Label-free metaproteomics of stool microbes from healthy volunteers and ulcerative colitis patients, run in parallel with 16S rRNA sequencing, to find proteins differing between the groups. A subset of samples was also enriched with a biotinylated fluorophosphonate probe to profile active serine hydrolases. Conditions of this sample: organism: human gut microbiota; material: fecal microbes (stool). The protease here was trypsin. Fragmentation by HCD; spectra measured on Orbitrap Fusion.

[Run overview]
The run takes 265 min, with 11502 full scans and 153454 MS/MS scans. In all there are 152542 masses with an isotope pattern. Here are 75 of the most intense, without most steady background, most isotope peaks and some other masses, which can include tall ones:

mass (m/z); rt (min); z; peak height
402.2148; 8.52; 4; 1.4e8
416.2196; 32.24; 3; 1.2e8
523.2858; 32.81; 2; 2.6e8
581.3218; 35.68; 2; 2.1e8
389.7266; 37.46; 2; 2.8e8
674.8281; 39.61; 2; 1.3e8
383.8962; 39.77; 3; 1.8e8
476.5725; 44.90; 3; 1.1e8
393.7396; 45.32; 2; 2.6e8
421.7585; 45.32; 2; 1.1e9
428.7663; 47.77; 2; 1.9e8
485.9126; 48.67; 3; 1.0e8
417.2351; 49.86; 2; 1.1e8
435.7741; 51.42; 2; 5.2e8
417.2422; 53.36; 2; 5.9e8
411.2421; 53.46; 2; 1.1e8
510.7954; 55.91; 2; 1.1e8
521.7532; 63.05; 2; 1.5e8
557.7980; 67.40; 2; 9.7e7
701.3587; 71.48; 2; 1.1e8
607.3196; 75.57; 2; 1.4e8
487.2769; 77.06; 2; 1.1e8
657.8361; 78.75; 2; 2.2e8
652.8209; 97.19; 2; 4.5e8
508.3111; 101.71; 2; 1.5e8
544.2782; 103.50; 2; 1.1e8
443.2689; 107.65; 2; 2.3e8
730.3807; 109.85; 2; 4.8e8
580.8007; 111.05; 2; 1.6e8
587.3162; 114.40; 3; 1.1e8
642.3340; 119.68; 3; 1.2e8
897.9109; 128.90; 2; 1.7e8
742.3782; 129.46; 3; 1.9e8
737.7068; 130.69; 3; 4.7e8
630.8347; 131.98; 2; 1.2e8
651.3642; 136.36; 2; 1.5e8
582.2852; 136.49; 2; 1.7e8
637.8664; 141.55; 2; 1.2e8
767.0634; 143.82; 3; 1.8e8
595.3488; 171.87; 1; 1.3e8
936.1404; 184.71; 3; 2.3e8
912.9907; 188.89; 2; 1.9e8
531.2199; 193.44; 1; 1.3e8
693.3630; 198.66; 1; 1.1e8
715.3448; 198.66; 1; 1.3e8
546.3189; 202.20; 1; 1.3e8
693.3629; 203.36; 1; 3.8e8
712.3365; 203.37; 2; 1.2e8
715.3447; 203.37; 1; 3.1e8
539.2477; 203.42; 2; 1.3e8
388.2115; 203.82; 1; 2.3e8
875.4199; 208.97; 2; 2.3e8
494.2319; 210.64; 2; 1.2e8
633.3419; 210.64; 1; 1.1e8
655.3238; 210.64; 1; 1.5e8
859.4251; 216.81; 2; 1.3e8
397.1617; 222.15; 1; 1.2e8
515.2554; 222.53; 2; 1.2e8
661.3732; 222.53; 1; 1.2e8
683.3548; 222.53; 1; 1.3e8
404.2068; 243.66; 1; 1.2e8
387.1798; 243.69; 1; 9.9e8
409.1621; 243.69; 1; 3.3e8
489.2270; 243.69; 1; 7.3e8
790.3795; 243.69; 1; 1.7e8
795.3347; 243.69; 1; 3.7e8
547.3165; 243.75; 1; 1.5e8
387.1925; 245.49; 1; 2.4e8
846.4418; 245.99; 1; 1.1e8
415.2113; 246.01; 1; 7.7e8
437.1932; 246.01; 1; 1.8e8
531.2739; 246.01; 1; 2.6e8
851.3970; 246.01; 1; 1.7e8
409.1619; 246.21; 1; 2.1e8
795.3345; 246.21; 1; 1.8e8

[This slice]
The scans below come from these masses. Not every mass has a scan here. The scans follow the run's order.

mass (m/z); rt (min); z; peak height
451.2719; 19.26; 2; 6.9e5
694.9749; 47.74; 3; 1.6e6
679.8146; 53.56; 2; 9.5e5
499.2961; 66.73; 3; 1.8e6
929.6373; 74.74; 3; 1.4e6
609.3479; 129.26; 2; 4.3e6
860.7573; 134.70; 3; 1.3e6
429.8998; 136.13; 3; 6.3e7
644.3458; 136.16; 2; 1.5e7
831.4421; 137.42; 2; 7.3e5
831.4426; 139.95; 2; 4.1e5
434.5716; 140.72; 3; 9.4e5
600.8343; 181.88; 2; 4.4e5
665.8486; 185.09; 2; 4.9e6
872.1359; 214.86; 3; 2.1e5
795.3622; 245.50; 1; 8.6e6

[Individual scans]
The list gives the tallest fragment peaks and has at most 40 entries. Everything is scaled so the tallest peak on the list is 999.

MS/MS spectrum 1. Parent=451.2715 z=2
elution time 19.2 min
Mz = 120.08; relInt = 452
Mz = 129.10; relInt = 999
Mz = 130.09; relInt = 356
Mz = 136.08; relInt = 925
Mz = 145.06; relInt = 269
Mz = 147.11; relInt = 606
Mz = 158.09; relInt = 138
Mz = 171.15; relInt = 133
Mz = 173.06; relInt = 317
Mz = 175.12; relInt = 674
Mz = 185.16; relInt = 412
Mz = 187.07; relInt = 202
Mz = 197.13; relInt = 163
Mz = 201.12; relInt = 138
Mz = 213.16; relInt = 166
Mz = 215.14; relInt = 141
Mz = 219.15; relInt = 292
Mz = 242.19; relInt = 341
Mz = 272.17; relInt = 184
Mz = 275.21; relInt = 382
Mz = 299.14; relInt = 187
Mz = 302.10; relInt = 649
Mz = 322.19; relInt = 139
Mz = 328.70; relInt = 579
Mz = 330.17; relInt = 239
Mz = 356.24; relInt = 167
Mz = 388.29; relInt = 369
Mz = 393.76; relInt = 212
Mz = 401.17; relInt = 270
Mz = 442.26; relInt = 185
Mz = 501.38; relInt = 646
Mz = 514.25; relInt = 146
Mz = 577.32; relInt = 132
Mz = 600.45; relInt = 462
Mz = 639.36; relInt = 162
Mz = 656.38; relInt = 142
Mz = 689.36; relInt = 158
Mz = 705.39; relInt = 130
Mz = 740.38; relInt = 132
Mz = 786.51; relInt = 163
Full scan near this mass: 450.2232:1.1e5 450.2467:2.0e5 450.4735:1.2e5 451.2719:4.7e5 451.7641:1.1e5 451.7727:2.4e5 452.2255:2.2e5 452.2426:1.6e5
Identified fragments: y1-H2O at 129.10; y1-NH3 at 130.09; a2 at 145.06; y1 at 147.11; b2 at 173.06; VI-CO internal at 185.16; GE internal at 187.07; VI internal at 213.16; LK internal at 242.19; y2 at 275.21; b3 at 302.10; y6-H2O^2 at 356.24; y3 at 388.29; y7^2 at 393.76; b4 at 401.17; precursor-H2O^2 at 442.26; y4 at 501.38; b5 at 514.25; y5 at 600.45; y7 at 786.51
Match: DGEVILKK (very strong)

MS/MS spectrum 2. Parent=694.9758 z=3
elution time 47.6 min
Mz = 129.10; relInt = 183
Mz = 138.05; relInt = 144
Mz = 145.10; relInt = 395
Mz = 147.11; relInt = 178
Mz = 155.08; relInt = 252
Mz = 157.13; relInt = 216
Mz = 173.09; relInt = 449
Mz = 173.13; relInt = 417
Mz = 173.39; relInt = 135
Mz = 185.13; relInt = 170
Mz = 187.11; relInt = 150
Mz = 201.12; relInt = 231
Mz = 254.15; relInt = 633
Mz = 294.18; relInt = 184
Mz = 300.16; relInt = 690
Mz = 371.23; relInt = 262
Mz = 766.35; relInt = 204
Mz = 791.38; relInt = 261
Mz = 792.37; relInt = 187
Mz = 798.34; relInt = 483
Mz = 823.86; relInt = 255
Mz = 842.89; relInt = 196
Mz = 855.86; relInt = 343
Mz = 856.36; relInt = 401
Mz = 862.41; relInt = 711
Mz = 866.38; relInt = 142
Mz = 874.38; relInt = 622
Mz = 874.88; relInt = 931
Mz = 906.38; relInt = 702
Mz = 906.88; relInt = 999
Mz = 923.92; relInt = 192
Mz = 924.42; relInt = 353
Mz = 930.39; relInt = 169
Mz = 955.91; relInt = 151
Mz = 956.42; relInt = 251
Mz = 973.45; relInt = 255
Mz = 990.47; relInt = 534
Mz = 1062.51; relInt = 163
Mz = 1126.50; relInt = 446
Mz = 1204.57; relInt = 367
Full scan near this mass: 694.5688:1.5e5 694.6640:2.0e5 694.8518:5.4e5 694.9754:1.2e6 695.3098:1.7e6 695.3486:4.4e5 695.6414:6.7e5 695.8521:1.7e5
Identified fragments: y1-H2O at 129.10; a2 at 145.10; y1 at 147.11; b2-H2O at 155.08; b2 at 173.09; b3-H2O at 254.15; y2 at 294.18; y14-CH4SO^2 at 766.35; y14^2 at 798.34; y15-CH4SO^2 at 823.86; y15^2 at 855.86; y15^2 M+1 at 856.36; y16-CH4SO^2 at 874.38; y16-CH4SO^2 M+1 at 874.88; y16^2 at 906.38; y16^2 M+1 at 906.88; y17-CH4SO^2 at 923.92; y17-CH4SO^2 M+1 at 924.42; y8 at 930.39; y17^2 at 955.91; y17^2 M+1 at 956.42; y10-CH4SO at 1062.51; y10 at 1126.50; b12-CH4SO at 1204.57
Match: ATVTDGQM[+15.9949]HPVDSSEM[+15.9949]AFK (strong)

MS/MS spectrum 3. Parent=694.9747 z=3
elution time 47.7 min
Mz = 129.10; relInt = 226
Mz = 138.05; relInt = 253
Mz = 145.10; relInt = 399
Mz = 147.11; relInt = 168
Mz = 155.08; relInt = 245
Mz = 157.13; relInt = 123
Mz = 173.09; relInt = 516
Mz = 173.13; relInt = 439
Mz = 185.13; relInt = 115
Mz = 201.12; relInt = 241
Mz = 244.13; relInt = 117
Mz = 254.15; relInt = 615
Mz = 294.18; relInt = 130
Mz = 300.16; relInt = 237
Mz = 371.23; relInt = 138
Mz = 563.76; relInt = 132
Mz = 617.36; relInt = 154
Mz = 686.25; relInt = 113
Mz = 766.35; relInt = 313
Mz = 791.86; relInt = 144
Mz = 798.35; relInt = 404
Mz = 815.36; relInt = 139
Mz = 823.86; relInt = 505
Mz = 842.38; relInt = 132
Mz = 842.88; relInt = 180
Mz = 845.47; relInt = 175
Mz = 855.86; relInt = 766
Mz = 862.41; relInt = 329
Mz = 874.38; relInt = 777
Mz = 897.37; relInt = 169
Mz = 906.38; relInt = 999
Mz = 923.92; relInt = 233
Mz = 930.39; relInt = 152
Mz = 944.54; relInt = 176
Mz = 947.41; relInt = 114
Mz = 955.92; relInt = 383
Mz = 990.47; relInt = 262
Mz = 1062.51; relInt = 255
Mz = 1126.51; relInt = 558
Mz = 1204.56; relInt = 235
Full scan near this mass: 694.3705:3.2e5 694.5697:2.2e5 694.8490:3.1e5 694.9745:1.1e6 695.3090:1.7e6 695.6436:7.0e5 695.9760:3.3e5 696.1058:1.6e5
Same precursor as scan 2 and at about the same time. The peaks in common include scan 2's y1, y2, y8, y10, y14^2, y15^2, y16^2 and y17^2.
Identified fragments: y1-H2O at 129.10; a2 at 145.10; y1 at 147.11; b2-H2O at 155.08; b2 at 173.09; TV-CO internal at 173.13; TV internal at 201.12; b3-H2O at 254.15; y2 at 294.18; y10^2 at 563.76; y14-CH4SO^2 at 766.35; y14^2 at 798.35; y7 at 815.36; y15-CH4SO^2 at 823.86; y15^2 at 855.86; y16-CH4SO^2 at 874.38; y16-H2O^2 at 897.37; y16^2 at 906.38; y17-CH4SO^2 at 923.92; y8 at 930.39; y17-NH3^2 at 947.41; y17^2 at 955.92; b10-CH4SO at 990.47; y10-CH4SO at 1062.51; y10 at 1126.51; b12-CH4SO at 1204.56
Match: ATVTDGQM[+15.9949]HPVDSSEM[+15.9949]AFK (very strong)

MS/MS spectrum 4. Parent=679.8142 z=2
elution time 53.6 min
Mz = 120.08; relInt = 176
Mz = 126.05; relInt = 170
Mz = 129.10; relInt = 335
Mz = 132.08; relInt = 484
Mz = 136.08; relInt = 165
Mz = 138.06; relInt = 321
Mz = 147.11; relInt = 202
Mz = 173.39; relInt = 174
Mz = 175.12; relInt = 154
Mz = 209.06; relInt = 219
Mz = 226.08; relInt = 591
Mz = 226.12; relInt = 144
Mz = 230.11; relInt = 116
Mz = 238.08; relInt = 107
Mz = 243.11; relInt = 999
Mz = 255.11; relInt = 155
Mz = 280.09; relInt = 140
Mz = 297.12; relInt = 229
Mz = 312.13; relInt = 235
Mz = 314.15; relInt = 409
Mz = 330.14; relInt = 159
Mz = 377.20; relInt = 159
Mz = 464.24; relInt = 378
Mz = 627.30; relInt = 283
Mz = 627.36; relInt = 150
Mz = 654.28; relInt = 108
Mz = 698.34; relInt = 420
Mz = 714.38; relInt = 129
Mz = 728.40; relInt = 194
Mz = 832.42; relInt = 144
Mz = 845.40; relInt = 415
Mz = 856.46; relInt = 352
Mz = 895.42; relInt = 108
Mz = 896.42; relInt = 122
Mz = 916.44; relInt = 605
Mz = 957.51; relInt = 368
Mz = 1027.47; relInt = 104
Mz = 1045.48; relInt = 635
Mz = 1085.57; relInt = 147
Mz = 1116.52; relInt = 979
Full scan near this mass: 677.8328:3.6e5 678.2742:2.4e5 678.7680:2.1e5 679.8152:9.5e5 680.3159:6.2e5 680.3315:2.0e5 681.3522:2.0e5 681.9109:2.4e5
Identified fragments: immonium F at 120.08; y1-H2O at 129.10; immonium Y at 136.08; y1 at 147.11; b2-NH3 at 226.08; b2 at 243.11; b3-NH3 at 297.12; b3 at 314.15; y3 at 377.20; y4 at 464.24; y5 at 627.30; y6 at 698.34; y7 at 845.40; y8 at 916.44; y9-H2O at 1027.47; y9 at 1045.48; y10 at 1116.52
Match: NQAEAFAYSTEK (very strong)

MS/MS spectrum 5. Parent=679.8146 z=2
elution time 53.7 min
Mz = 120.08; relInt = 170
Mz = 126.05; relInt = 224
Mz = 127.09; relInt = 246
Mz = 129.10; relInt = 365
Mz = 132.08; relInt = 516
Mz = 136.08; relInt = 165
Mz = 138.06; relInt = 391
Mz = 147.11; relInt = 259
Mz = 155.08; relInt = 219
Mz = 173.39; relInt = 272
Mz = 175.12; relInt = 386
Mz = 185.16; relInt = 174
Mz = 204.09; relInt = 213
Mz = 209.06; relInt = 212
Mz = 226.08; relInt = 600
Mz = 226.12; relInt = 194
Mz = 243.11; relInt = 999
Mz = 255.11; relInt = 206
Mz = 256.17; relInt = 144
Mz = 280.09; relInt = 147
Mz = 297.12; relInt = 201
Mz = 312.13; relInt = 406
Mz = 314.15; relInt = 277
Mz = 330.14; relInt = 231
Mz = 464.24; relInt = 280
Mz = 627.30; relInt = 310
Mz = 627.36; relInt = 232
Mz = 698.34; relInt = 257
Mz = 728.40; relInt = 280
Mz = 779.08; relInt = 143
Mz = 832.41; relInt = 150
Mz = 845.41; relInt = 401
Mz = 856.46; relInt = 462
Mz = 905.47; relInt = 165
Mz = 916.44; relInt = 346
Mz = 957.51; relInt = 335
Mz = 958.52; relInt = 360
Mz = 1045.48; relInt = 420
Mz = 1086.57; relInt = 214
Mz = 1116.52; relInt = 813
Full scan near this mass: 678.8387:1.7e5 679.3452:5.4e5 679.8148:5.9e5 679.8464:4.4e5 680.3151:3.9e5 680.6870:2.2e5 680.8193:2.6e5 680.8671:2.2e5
The same precursor as scan 4 and at about the same time. Recurring here: scan 4's y1, y4, y5, y6, y7, y8, y9 and y10.
Identified fragments: immonium F at 120.08; y1-H2O at 129.10; immonium Y at 136.08; y1 at 147.11; b2-NH3 at 226.08; b2 at 243.11; b3-NH3 at 297.12; b3 at 314.15; y4 at 464.24; y5 at 627.30; y6 at 698.34; y7 at 845.41; y8 at 916.44; y9 at 1045.48; y10 at 1116.52
Match: NQAEAFAYSTEK (very strong)

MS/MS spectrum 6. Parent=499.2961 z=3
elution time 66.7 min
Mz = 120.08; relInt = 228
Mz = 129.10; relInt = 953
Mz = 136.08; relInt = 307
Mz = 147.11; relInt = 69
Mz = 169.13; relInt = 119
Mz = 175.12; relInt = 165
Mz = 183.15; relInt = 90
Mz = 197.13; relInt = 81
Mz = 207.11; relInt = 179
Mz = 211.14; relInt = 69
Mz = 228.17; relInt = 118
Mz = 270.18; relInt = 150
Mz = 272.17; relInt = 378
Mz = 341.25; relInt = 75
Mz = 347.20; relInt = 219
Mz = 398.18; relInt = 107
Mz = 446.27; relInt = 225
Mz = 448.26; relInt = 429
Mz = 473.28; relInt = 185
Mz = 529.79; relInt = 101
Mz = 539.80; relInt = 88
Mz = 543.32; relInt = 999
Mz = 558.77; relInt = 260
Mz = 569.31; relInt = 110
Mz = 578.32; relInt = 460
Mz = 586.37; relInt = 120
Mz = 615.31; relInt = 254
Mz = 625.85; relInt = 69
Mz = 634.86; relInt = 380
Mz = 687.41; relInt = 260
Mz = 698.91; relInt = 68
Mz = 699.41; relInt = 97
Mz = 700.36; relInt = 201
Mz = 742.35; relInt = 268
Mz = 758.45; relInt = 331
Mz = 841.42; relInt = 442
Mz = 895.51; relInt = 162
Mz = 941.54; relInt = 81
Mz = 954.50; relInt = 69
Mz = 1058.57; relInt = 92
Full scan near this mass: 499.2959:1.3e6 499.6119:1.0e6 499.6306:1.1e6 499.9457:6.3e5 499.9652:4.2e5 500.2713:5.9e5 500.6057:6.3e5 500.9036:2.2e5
Identified fragments: immonium Y at 136.08; y1 at 175.12; b2-NH3 at 211.14; b2 at 228.17; b3 at 341.25; PYH internal at 398.18; y8^2 at 448.26; y4 at 473.28; y9^2 at 529.79; y10-H2O^2 at 569.31; y10^2 at 578.32; y5 at 586.37; y11-H2O^2 at 625.85; y11^2 at 634.86; y6 at 687.41; y12^2 at 698.91; y12^2 M+1 at 699.41; y7 at 758.45; y8 at 895.51; y9 at 1058.57
Match: VKLPYHATLGIQR (very strong)

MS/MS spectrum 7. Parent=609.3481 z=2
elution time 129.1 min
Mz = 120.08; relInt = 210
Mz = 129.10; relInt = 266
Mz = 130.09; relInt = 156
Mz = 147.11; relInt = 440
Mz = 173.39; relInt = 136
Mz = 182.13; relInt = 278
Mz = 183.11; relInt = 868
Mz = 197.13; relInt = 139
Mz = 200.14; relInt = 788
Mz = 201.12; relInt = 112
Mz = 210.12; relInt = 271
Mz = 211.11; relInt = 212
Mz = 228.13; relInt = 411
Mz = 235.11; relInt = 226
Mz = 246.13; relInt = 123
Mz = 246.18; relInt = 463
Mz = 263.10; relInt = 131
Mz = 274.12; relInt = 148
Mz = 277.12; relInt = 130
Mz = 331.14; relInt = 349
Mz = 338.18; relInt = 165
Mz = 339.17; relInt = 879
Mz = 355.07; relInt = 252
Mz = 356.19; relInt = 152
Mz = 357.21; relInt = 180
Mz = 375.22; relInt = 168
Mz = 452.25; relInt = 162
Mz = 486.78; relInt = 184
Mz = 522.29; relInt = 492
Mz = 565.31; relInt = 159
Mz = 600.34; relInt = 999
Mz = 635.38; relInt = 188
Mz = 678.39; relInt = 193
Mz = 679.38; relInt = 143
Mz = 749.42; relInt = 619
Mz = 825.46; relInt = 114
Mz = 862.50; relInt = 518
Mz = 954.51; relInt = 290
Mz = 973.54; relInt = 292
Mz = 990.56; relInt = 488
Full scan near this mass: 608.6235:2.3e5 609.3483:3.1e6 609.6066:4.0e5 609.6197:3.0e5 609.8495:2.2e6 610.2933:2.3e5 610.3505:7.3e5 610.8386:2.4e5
Identified fragments: immonium F at 120.08; y1-H2O at 129.10; y1-NH3 at 130.09; y1 at 147.11; a2 at 200.14; b2-H2O at 210.12; b2-NH3 at 211.11; b2 at 228.13; y2 at 246.18; FE internal at 277.12; b3-H2O at 338.18; b3-NH3 at 339.17; b3 at 356.19; y3-H2O at 357.21; y3 at 375.22; b4-NH3 at 452.25; y8-H2O^2 at 486.78; y4 at 522.29; b5-H2O at 565.31; precursor-H2O^2 at 600.34; y5 at 635.38; b6-H2O at 678.39; b6-NH3 at 679.38; y6 at 749.42; b7-H2O at 825.46; y7 at 862.50; b8-H2O at 954.51; y8-NH3 at 973.54; y8 at 990.56
Match: QVQLNIFEVK (very strong)

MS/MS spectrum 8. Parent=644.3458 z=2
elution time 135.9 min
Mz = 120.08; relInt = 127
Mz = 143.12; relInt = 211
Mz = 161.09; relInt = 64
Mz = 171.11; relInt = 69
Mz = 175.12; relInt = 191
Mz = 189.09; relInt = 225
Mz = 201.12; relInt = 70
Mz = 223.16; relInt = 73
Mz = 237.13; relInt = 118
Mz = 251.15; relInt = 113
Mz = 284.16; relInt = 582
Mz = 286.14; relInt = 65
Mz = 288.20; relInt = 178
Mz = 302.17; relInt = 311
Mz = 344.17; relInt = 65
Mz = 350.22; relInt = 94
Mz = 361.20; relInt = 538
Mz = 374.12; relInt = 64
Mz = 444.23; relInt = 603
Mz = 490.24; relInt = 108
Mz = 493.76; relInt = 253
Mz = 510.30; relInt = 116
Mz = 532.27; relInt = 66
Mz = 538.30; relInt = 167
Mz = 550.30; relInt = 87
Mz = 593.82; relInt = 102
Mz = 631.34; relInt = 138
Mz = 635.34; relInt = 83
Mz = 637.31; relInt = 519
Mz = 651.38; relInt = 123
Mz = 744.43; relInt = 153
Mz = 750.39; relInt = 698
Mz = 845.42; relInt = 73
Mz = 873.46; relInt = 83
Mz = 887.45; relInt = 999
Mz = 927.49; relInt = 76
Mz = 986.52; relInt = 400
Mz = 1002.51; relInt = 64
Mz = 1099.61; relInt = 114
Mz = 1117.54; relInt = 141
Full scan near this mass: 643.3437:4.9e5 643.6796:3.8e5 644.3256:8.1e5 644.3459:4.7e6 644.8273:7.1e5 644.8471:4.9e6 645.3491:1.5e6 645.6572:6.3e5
Identified fragments: immonium F at 120.08; a2 at 161.09; y1 at 175.12; b2 at 189.09; SI internal at 201.12; HL-CO internal at 223.16; VH internal at 237.13; HL internal at 251.15; b3-H2O at 284.16; b3 at 302.17; y2-NH3 at 344.17; IVH internal at 350.22; y2 at 361.20; y6^2 at 444.23; y3 at 490.24; y7^2 at 493.76; a5 at 510.30; b5 at 538.30; y8^2 at 550.30; y9^2 at 593.82; precursor-H2O^2 at 635.34; y4 at 637.31; b6 at 651.38; y5 at 750.39; y6 at 887.45; b8 at 927.49; y7 at 986.52; y8 at 1099.61
Match: TSIVHLFEWR (very strong)

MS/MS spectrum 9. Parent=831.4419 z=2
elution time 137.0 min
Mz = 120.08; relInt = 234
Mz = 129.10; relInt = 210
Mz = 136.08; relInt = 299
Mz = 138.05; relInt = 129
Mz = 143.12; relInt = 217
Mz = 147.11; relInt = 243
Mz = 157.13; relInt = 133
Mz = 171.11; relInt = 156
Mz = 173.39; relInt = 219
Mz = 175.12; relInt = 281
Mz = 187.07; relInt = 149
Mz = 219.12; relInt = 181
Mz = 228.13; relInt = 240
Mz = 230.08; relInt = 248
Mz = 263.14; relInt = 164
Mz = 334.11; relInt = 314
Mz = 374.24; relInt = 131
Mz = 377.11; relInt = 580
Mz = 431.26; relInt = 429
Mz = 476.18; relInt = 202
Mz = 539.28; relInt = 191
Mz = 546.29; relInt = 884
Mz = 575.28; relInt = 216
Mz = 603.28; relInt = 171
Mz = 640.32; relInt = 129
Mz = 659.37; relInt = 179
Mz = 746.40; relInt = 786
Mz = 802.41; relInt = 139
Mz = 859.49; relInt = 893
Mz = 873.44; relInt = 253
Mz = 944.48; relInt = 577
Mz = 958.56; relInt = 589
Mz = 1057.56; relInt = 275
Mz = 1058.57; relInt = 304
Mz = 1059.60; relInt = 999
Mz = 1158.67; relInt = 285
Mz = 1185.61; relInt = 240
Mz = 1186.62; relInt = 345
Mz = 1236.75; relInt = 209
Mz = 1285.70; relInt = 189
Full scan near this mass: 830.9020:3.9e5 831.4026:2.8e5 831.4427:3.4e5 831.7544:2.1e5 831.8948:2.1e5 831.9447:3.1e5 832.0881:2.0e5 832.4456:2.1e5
Identified fragments: y1-H2O at 129.10; GI-CO internal at 143.12; y1 at 147.11; GI internal at 171.11; GGI internal at 228.13; DGG internal at 230.08; y4 at 374.24; y5 at 431.26; y6 at 546.29; y7 at 659.37; y8 at 746.40; b7 at 802.41; y9 at 859.49; y10 at 958.56; y11 at 1059.60; y12 at 1158.67
Match: LEEMVTVLSIDGGGIK selected as M+1 (strong)

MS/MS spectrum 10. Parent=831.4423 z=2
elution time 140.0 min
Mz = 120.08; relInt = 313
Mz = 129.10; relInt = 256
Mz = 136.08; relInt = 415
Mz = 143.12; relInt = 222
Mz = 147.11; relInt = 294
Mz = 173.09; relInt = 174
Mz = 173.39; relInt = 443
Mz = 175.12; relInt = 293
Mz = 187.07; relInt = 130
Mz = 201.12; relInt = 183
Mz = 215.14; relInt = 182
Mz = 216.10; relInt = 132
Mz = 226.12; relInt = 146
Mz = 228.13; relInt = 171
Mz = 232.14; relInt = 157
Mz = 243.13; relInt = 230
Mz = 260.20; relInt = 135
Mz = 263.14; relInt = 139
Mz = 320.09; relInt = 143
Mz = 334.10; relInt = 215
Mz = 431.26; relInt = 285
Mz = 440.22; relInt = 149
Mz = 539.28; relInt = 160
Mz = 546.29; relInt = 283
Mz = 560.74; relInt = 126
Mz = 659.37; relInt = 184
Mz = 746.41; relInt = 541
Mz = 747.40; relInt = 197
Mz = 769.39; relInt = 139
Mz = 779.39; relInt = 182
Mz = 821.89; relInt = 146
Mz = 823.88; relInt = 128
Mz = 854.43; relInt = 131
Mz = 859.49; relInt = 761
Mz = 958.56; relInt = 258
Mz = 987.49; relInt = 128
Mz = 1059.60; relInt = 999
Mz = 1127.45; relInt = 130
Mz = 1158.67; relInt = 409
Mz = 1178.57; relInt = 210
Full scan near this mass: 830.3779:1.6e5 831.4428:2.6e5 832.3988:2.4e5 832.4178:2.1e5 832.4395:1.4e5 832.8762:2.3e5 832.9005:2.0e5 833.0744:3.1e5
Identified fragments: y1-H2O at 129.10; y1 at 147.11; VT internal at 201.12; a2 at 215.14; GGI internal at 228.13; b2 at 243.13; y2 at 260.20; y5 at 431.26; y6 at 546.29; y7 at 659.37; y8 at 746.41; y9 at 859.49; y10 at 958.56; y11 at 1059.60; y12 at 1158.67
Match: LEEMVTVLSIDGGGIK selected as M+1 (strong)

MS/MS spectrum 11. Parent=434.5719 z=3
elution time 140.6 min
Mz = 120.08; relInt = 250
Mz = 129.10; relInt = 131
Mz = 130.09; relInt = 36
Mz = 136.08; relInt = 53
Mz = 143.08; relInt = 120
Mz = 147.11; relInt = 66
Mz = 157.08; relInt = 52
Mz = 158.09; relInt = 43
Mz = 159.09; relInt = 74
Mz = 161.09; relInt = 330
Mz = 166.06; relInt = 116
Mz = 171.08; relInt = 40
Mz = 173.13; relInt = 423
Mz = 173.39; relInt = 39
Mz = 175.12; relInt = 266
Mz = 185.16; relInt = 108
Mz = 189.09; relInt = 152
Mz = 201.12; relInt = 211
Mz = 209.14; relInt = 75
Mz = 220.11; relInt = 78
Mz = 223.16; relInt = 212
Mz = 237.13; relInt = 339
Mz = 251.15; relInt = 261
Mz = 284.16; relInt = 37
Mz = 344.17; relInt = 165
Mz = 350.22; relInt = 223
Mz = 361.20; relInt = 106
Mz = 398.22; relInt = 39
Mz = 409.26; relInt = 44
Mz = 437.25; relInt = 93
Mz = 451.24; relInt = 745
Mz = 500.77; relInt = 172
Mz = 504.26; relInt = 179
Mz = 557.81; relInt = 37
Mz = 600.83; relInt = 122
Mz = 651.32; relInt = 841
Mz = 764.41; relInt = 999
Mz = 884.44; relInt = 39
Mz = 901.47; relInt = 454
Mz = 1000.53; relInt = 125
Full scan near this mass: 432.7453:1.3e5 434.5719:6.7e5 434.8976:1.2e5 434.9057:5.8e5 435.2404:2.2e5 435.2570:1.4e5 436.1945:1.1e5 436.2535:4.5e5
Compared with scan 8, the neutral mass is about 14.02 Da heavier. Recurring here: that scan's b2, y1 and y2. Shifted by that mass, divided by the ion's charge: scan 8's y3 to 504.26, y4 to 651.32, y5 to 764.41, y6 to 901.47, y6^2 to 451.24.
Identified fragments: immonium F at 120.08; y1-NH3 at 158.09; immonium W at 159.09; a2 at 161.09; b2-H2O at 171.08; SI-CO internal at 173.13; y1 at 175.12; b2 at 189.09; SI internal at 201.12; VH-CO internal at 209.14; HL-CO internal at 223.16; VH internal at 237.13; HL internal at 251.15; b3-H2O at 284.16; y2-NH3 at 344.17; IVH internal at 350.22; y2 at 361.20; HLF internal at 398.22; SIVH internal at 437.25; y6^2 at 451.24; y7^2 at 500.77; y3 at 504.26; y9^2 at 600.83; y4 at 651.32; y5 at 764.41; y6-NH3 at 884.44; y6 at 901.47; y7 at 1000.53
Match: TSIVHLFE[+14.0157]WR (strong)

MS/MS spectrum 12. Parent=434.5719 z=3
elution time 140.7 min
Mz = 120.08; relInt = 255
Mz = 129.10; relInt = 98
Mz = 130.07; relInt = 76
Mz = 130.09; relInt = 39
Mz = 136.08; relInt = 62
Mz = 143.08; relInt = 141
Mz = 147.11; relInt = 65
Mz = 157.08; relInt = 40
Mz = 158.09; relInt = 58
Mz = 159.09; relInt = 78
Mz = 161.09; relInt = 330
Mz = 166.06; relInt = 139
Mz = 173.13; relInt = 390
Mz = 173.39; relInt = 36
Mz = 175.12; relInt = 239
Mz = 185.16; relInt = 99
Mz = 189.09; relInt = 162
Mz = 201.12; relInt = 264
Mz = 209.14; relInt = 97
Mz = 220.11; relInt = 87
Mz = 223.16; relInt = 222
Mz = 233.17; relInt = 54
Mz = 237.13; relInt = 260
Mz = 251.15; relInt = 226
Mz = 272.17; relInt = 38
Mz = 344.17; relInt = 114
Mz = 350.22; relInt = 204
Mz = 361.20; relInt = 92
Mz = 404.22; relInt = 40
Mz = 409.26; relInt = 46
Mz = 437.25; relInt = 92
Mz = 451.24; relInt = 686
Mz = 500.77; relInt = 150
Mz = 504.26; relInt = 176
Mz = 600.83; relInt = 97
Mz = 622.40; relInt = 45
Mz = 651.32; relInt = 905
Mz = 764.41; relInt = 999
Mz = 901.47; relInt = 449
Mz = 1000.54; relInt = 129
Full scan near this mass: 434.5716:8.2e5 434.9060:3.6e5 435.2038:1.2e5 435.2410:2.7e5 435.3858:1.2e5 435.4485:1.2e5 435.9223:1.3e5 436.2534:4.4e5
The same precursor as scan 11 and at about the same time. The peaks in common include that scan's y3, y4, y5, y6, y6^2, y7, y7^2 and y9^2.
Identified fragments: immonium F at 120.08; y1-NH3 at 158.09; immonium W at 159.09; a2 at 161.09; SI-CO internal at 173.13; y1 at 175.12; b2 at 189.09; SI internal at 201.12; VH-CO internal at 209.14; HL-CO internal at 223.16; VH internal at 237.13; HL internal at 251.15; y2-NH3 at 344.17; IVH internal at 350.22; y2 at 361.20; LFE[+14.0157] internal at 404.22; SIVH internal at 437.25; y6^2 at 451.24; y7^2 at 500.77; y3 at 504.26; y9^2 at 600.83; y4 at 651.32; y5 at 764.41; y6 at 901.47; y7 at 1000.54
Match: TSIVHLFE[+14.0157]WR (strong)

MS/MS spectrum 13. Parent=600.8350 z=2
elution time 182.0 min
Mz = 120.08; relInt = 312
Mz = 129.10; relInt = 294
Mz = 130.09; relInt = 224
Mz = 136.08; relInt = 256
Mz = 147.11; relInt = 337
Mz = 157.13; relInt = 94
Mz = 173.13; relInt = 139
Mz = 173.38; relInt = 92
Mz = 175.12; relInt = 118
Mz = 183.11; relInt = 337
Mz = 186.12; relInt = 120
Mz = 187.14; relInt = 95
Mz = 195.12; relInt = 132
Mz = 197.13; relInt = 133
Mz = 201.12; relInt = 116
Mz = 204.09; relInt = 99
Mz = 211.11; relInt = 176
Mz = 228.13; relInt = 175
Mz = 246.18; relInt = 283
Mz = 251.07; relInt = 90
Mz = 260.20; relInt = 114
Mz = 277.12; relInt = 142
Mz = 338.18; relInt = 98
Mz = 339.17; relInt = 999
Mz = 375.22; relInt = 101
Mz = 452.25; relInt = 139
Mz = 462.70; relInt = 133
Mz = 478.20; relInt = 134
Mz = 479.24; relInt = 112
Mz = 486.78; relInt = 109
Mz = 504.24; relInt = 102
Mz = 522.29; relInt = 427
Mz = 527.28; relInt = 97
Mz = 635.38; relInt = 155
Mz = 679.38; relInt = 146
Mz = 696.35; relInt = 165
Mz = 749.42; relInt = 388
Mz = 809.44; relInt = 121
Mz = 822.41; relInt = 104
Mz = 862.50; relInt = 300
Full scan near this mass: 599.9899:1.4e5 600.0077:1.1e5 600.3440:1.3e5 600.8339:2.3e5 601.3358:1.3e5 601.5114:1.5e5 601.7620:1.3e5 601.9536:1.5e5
Relative to scan 7, the neutral mass is about 17.03 Da lighter. Shared peaks include scan 7's y1, y2, y3, y4, y5, y6 and y7. Shifted by that mass: that scan's b2 to 211.11, b3 to 339.17.
Identified fragments: immonium F at 120.08; y1-H2O at 129.10; y1-NH3 at 130.09; y1 at 147.11; a2 at 183.11; b2 at 211.11; VQ internal at 228.13; y2 at 246.18; FE internal at 277.12; b3 at 339.17; y3 at 375.22; b4 at 452.25; y8-H2O^2 at 486.78; NIFE internal at 504.24; y4 at 522.29; y5 at 635.38; b6 at 679.38; y6 at 749.42; y7 at 862.50
Match: [-17.0265]-QVQLNIFEVK (very strong)

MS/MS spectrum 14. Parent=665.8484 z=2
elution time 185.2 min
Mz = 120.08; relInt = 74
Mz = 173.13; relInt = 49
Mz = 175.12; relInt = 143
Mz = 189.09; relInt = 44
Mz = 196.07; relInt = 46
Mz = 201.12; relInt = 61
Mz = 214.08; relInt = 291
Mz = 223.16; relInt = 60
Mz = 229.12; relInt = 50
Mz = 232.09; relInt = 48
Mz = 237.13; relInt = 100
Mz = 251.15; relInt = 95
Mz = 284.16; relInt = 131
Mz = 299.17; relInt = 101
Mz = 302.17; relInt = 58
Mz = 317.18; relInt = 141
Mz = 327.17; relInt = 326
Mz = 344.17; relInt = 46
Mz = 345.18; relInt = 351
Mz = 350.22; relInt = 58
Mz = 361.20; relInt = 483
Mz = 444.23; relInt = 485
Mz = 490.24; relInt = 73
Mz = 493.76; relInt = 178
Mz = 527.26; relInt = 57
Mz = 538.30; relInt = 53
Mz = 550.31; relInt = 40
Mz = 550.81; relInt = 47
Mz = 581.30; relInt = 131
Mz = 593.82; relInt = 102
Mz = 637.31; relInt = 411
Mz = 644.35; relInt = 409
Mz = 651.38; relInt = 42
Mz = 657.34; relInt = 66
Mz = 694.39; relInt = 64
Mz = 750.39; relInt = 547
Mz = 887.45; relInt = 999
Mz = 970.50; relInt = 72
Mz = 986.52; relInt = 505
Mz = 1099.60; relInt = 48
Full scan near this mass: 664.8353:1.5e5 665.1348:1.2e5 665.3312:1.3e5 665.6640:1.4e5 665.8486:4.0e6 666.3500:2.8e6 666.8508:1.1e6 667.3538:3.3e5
Compared with scan 8, this peptide measures about 43.01 Da heavier. Shared peaks include scan 8's y5, y6, y6^2, y7, y7^2, y8, y8^2 and y9^2. Shifted by that mass: that scan's b2 to 232.09, b3 to 345.18, b5 to 581.30, b6 to 694.39, b8 to 970.50.
Identified fragments: immonium F at 120.08; SI-CO internal at 173.13; y1 at 175.12; SI internal at 201.12; b2-H2O at 214.08; HL-CO internal at 223.16; b2 at 232.09; VH internal at 237.13; HL internal at 251.15; a3 at 317.18; b3-H2O at 327.17; y2-NH3 at 344.17; b3 at 345.18; IVH internal at 350.22; y2 at 361.20; y6^2 at 444.23; y3 at 490.24; y7^2 at 493.76; HLFE internal at 527.26; y8^2 at 550.31; y8^2 M+1 at 550.81; b5 at 581.30; y9^2 at 593.82; y4 at 637.31; precursor-NH3^2 at 657.34; b6 at 694.39; y5 at 750.39; y6 at 887.45; b8 at 970.50; y7 at 986.52; y8 at 1099.60
Match: [+43.0058]-TSIVHLFEWR (strong)

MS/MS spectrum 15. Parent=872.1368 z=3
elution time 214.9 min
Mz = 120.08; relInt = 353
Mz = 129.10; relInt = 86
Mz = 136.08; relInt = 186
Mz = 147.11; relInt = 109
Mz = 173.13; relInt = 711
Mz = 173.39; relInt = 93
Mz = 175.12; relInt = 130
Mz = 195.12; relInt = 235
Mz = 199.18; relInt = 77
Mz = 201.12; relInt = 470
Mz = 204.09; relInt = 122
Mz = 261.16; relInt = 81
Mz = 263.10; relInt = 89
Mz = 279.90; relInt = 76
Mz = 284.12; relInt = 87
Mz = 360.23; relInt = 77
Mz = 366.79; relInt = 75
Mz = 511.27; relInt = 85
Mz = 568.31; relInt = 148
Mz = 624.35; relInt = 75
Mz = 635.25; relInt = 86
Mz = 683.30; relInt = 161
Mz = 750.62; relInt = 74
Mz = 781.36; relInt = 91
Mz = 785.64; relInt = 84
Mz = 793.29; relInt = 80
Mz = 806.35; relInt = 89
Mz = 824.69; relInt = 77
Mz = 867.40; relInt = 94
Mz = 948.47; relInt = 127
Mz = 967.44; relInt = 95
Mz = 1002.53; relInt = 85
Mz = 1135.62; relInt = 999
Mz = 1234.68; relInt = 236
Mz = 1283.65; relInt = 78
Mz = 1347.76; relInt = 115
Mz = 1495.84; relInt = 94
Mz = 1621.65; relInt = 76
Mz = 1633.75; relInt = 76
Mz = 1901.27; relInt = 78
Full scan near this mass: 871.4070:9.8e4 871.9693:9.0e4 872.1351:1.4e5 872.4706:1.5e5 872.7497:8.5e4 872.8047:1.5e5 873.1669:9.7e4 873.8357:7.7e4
Identified fragments: immonium F at 120.08; a2 at 173.13; y1 at 175.12; b2 at 201.12; LF internal at 261.16; DF internal at 263.10; VLF internal at 360.23; y4 at 511.27; y10^2 at 568.31; y5 at 624.35; y10 at 1135.62; y11 at 1234.68; y12 at 1347.76
Match: TVVDFETDVLFLVPTEIALAQHR selected as M+1 (strong)

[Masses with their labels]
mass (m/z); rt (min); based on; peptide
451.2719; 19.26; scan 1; DGEVILKK
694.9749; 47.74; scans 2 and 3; ATVTDGQM[+15.9949]HPVDSSEM[+15.9949]AFK
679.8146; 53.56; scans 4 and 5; NQAEAFAYSTEK
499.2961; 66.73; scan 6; VKLPYHATLGIQR
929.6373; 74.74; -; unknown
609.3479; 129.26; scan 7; QVQLNIFEVK
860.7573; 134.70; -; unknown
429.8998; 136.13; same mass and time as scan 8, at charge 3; TSIVHLFEWR
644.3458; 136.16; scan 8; TSIVHLFEWR
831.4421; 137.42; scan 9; LEEMVTVLSIDGGGIK selected as M+1
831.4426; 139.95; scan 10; LEEMVTVLSIDGGGIK selected as M+1
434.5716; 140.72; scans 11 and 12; TSIVHLFE[+14.0157]WR
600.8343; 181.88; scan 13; [-17.0265]-QVQLNIFEVK
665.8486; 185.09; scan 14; [+43.0058]-TSIVHLFEWR
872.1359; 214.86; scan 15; TVVDFETDVLFLVPTEIALAQHR selected as M+1
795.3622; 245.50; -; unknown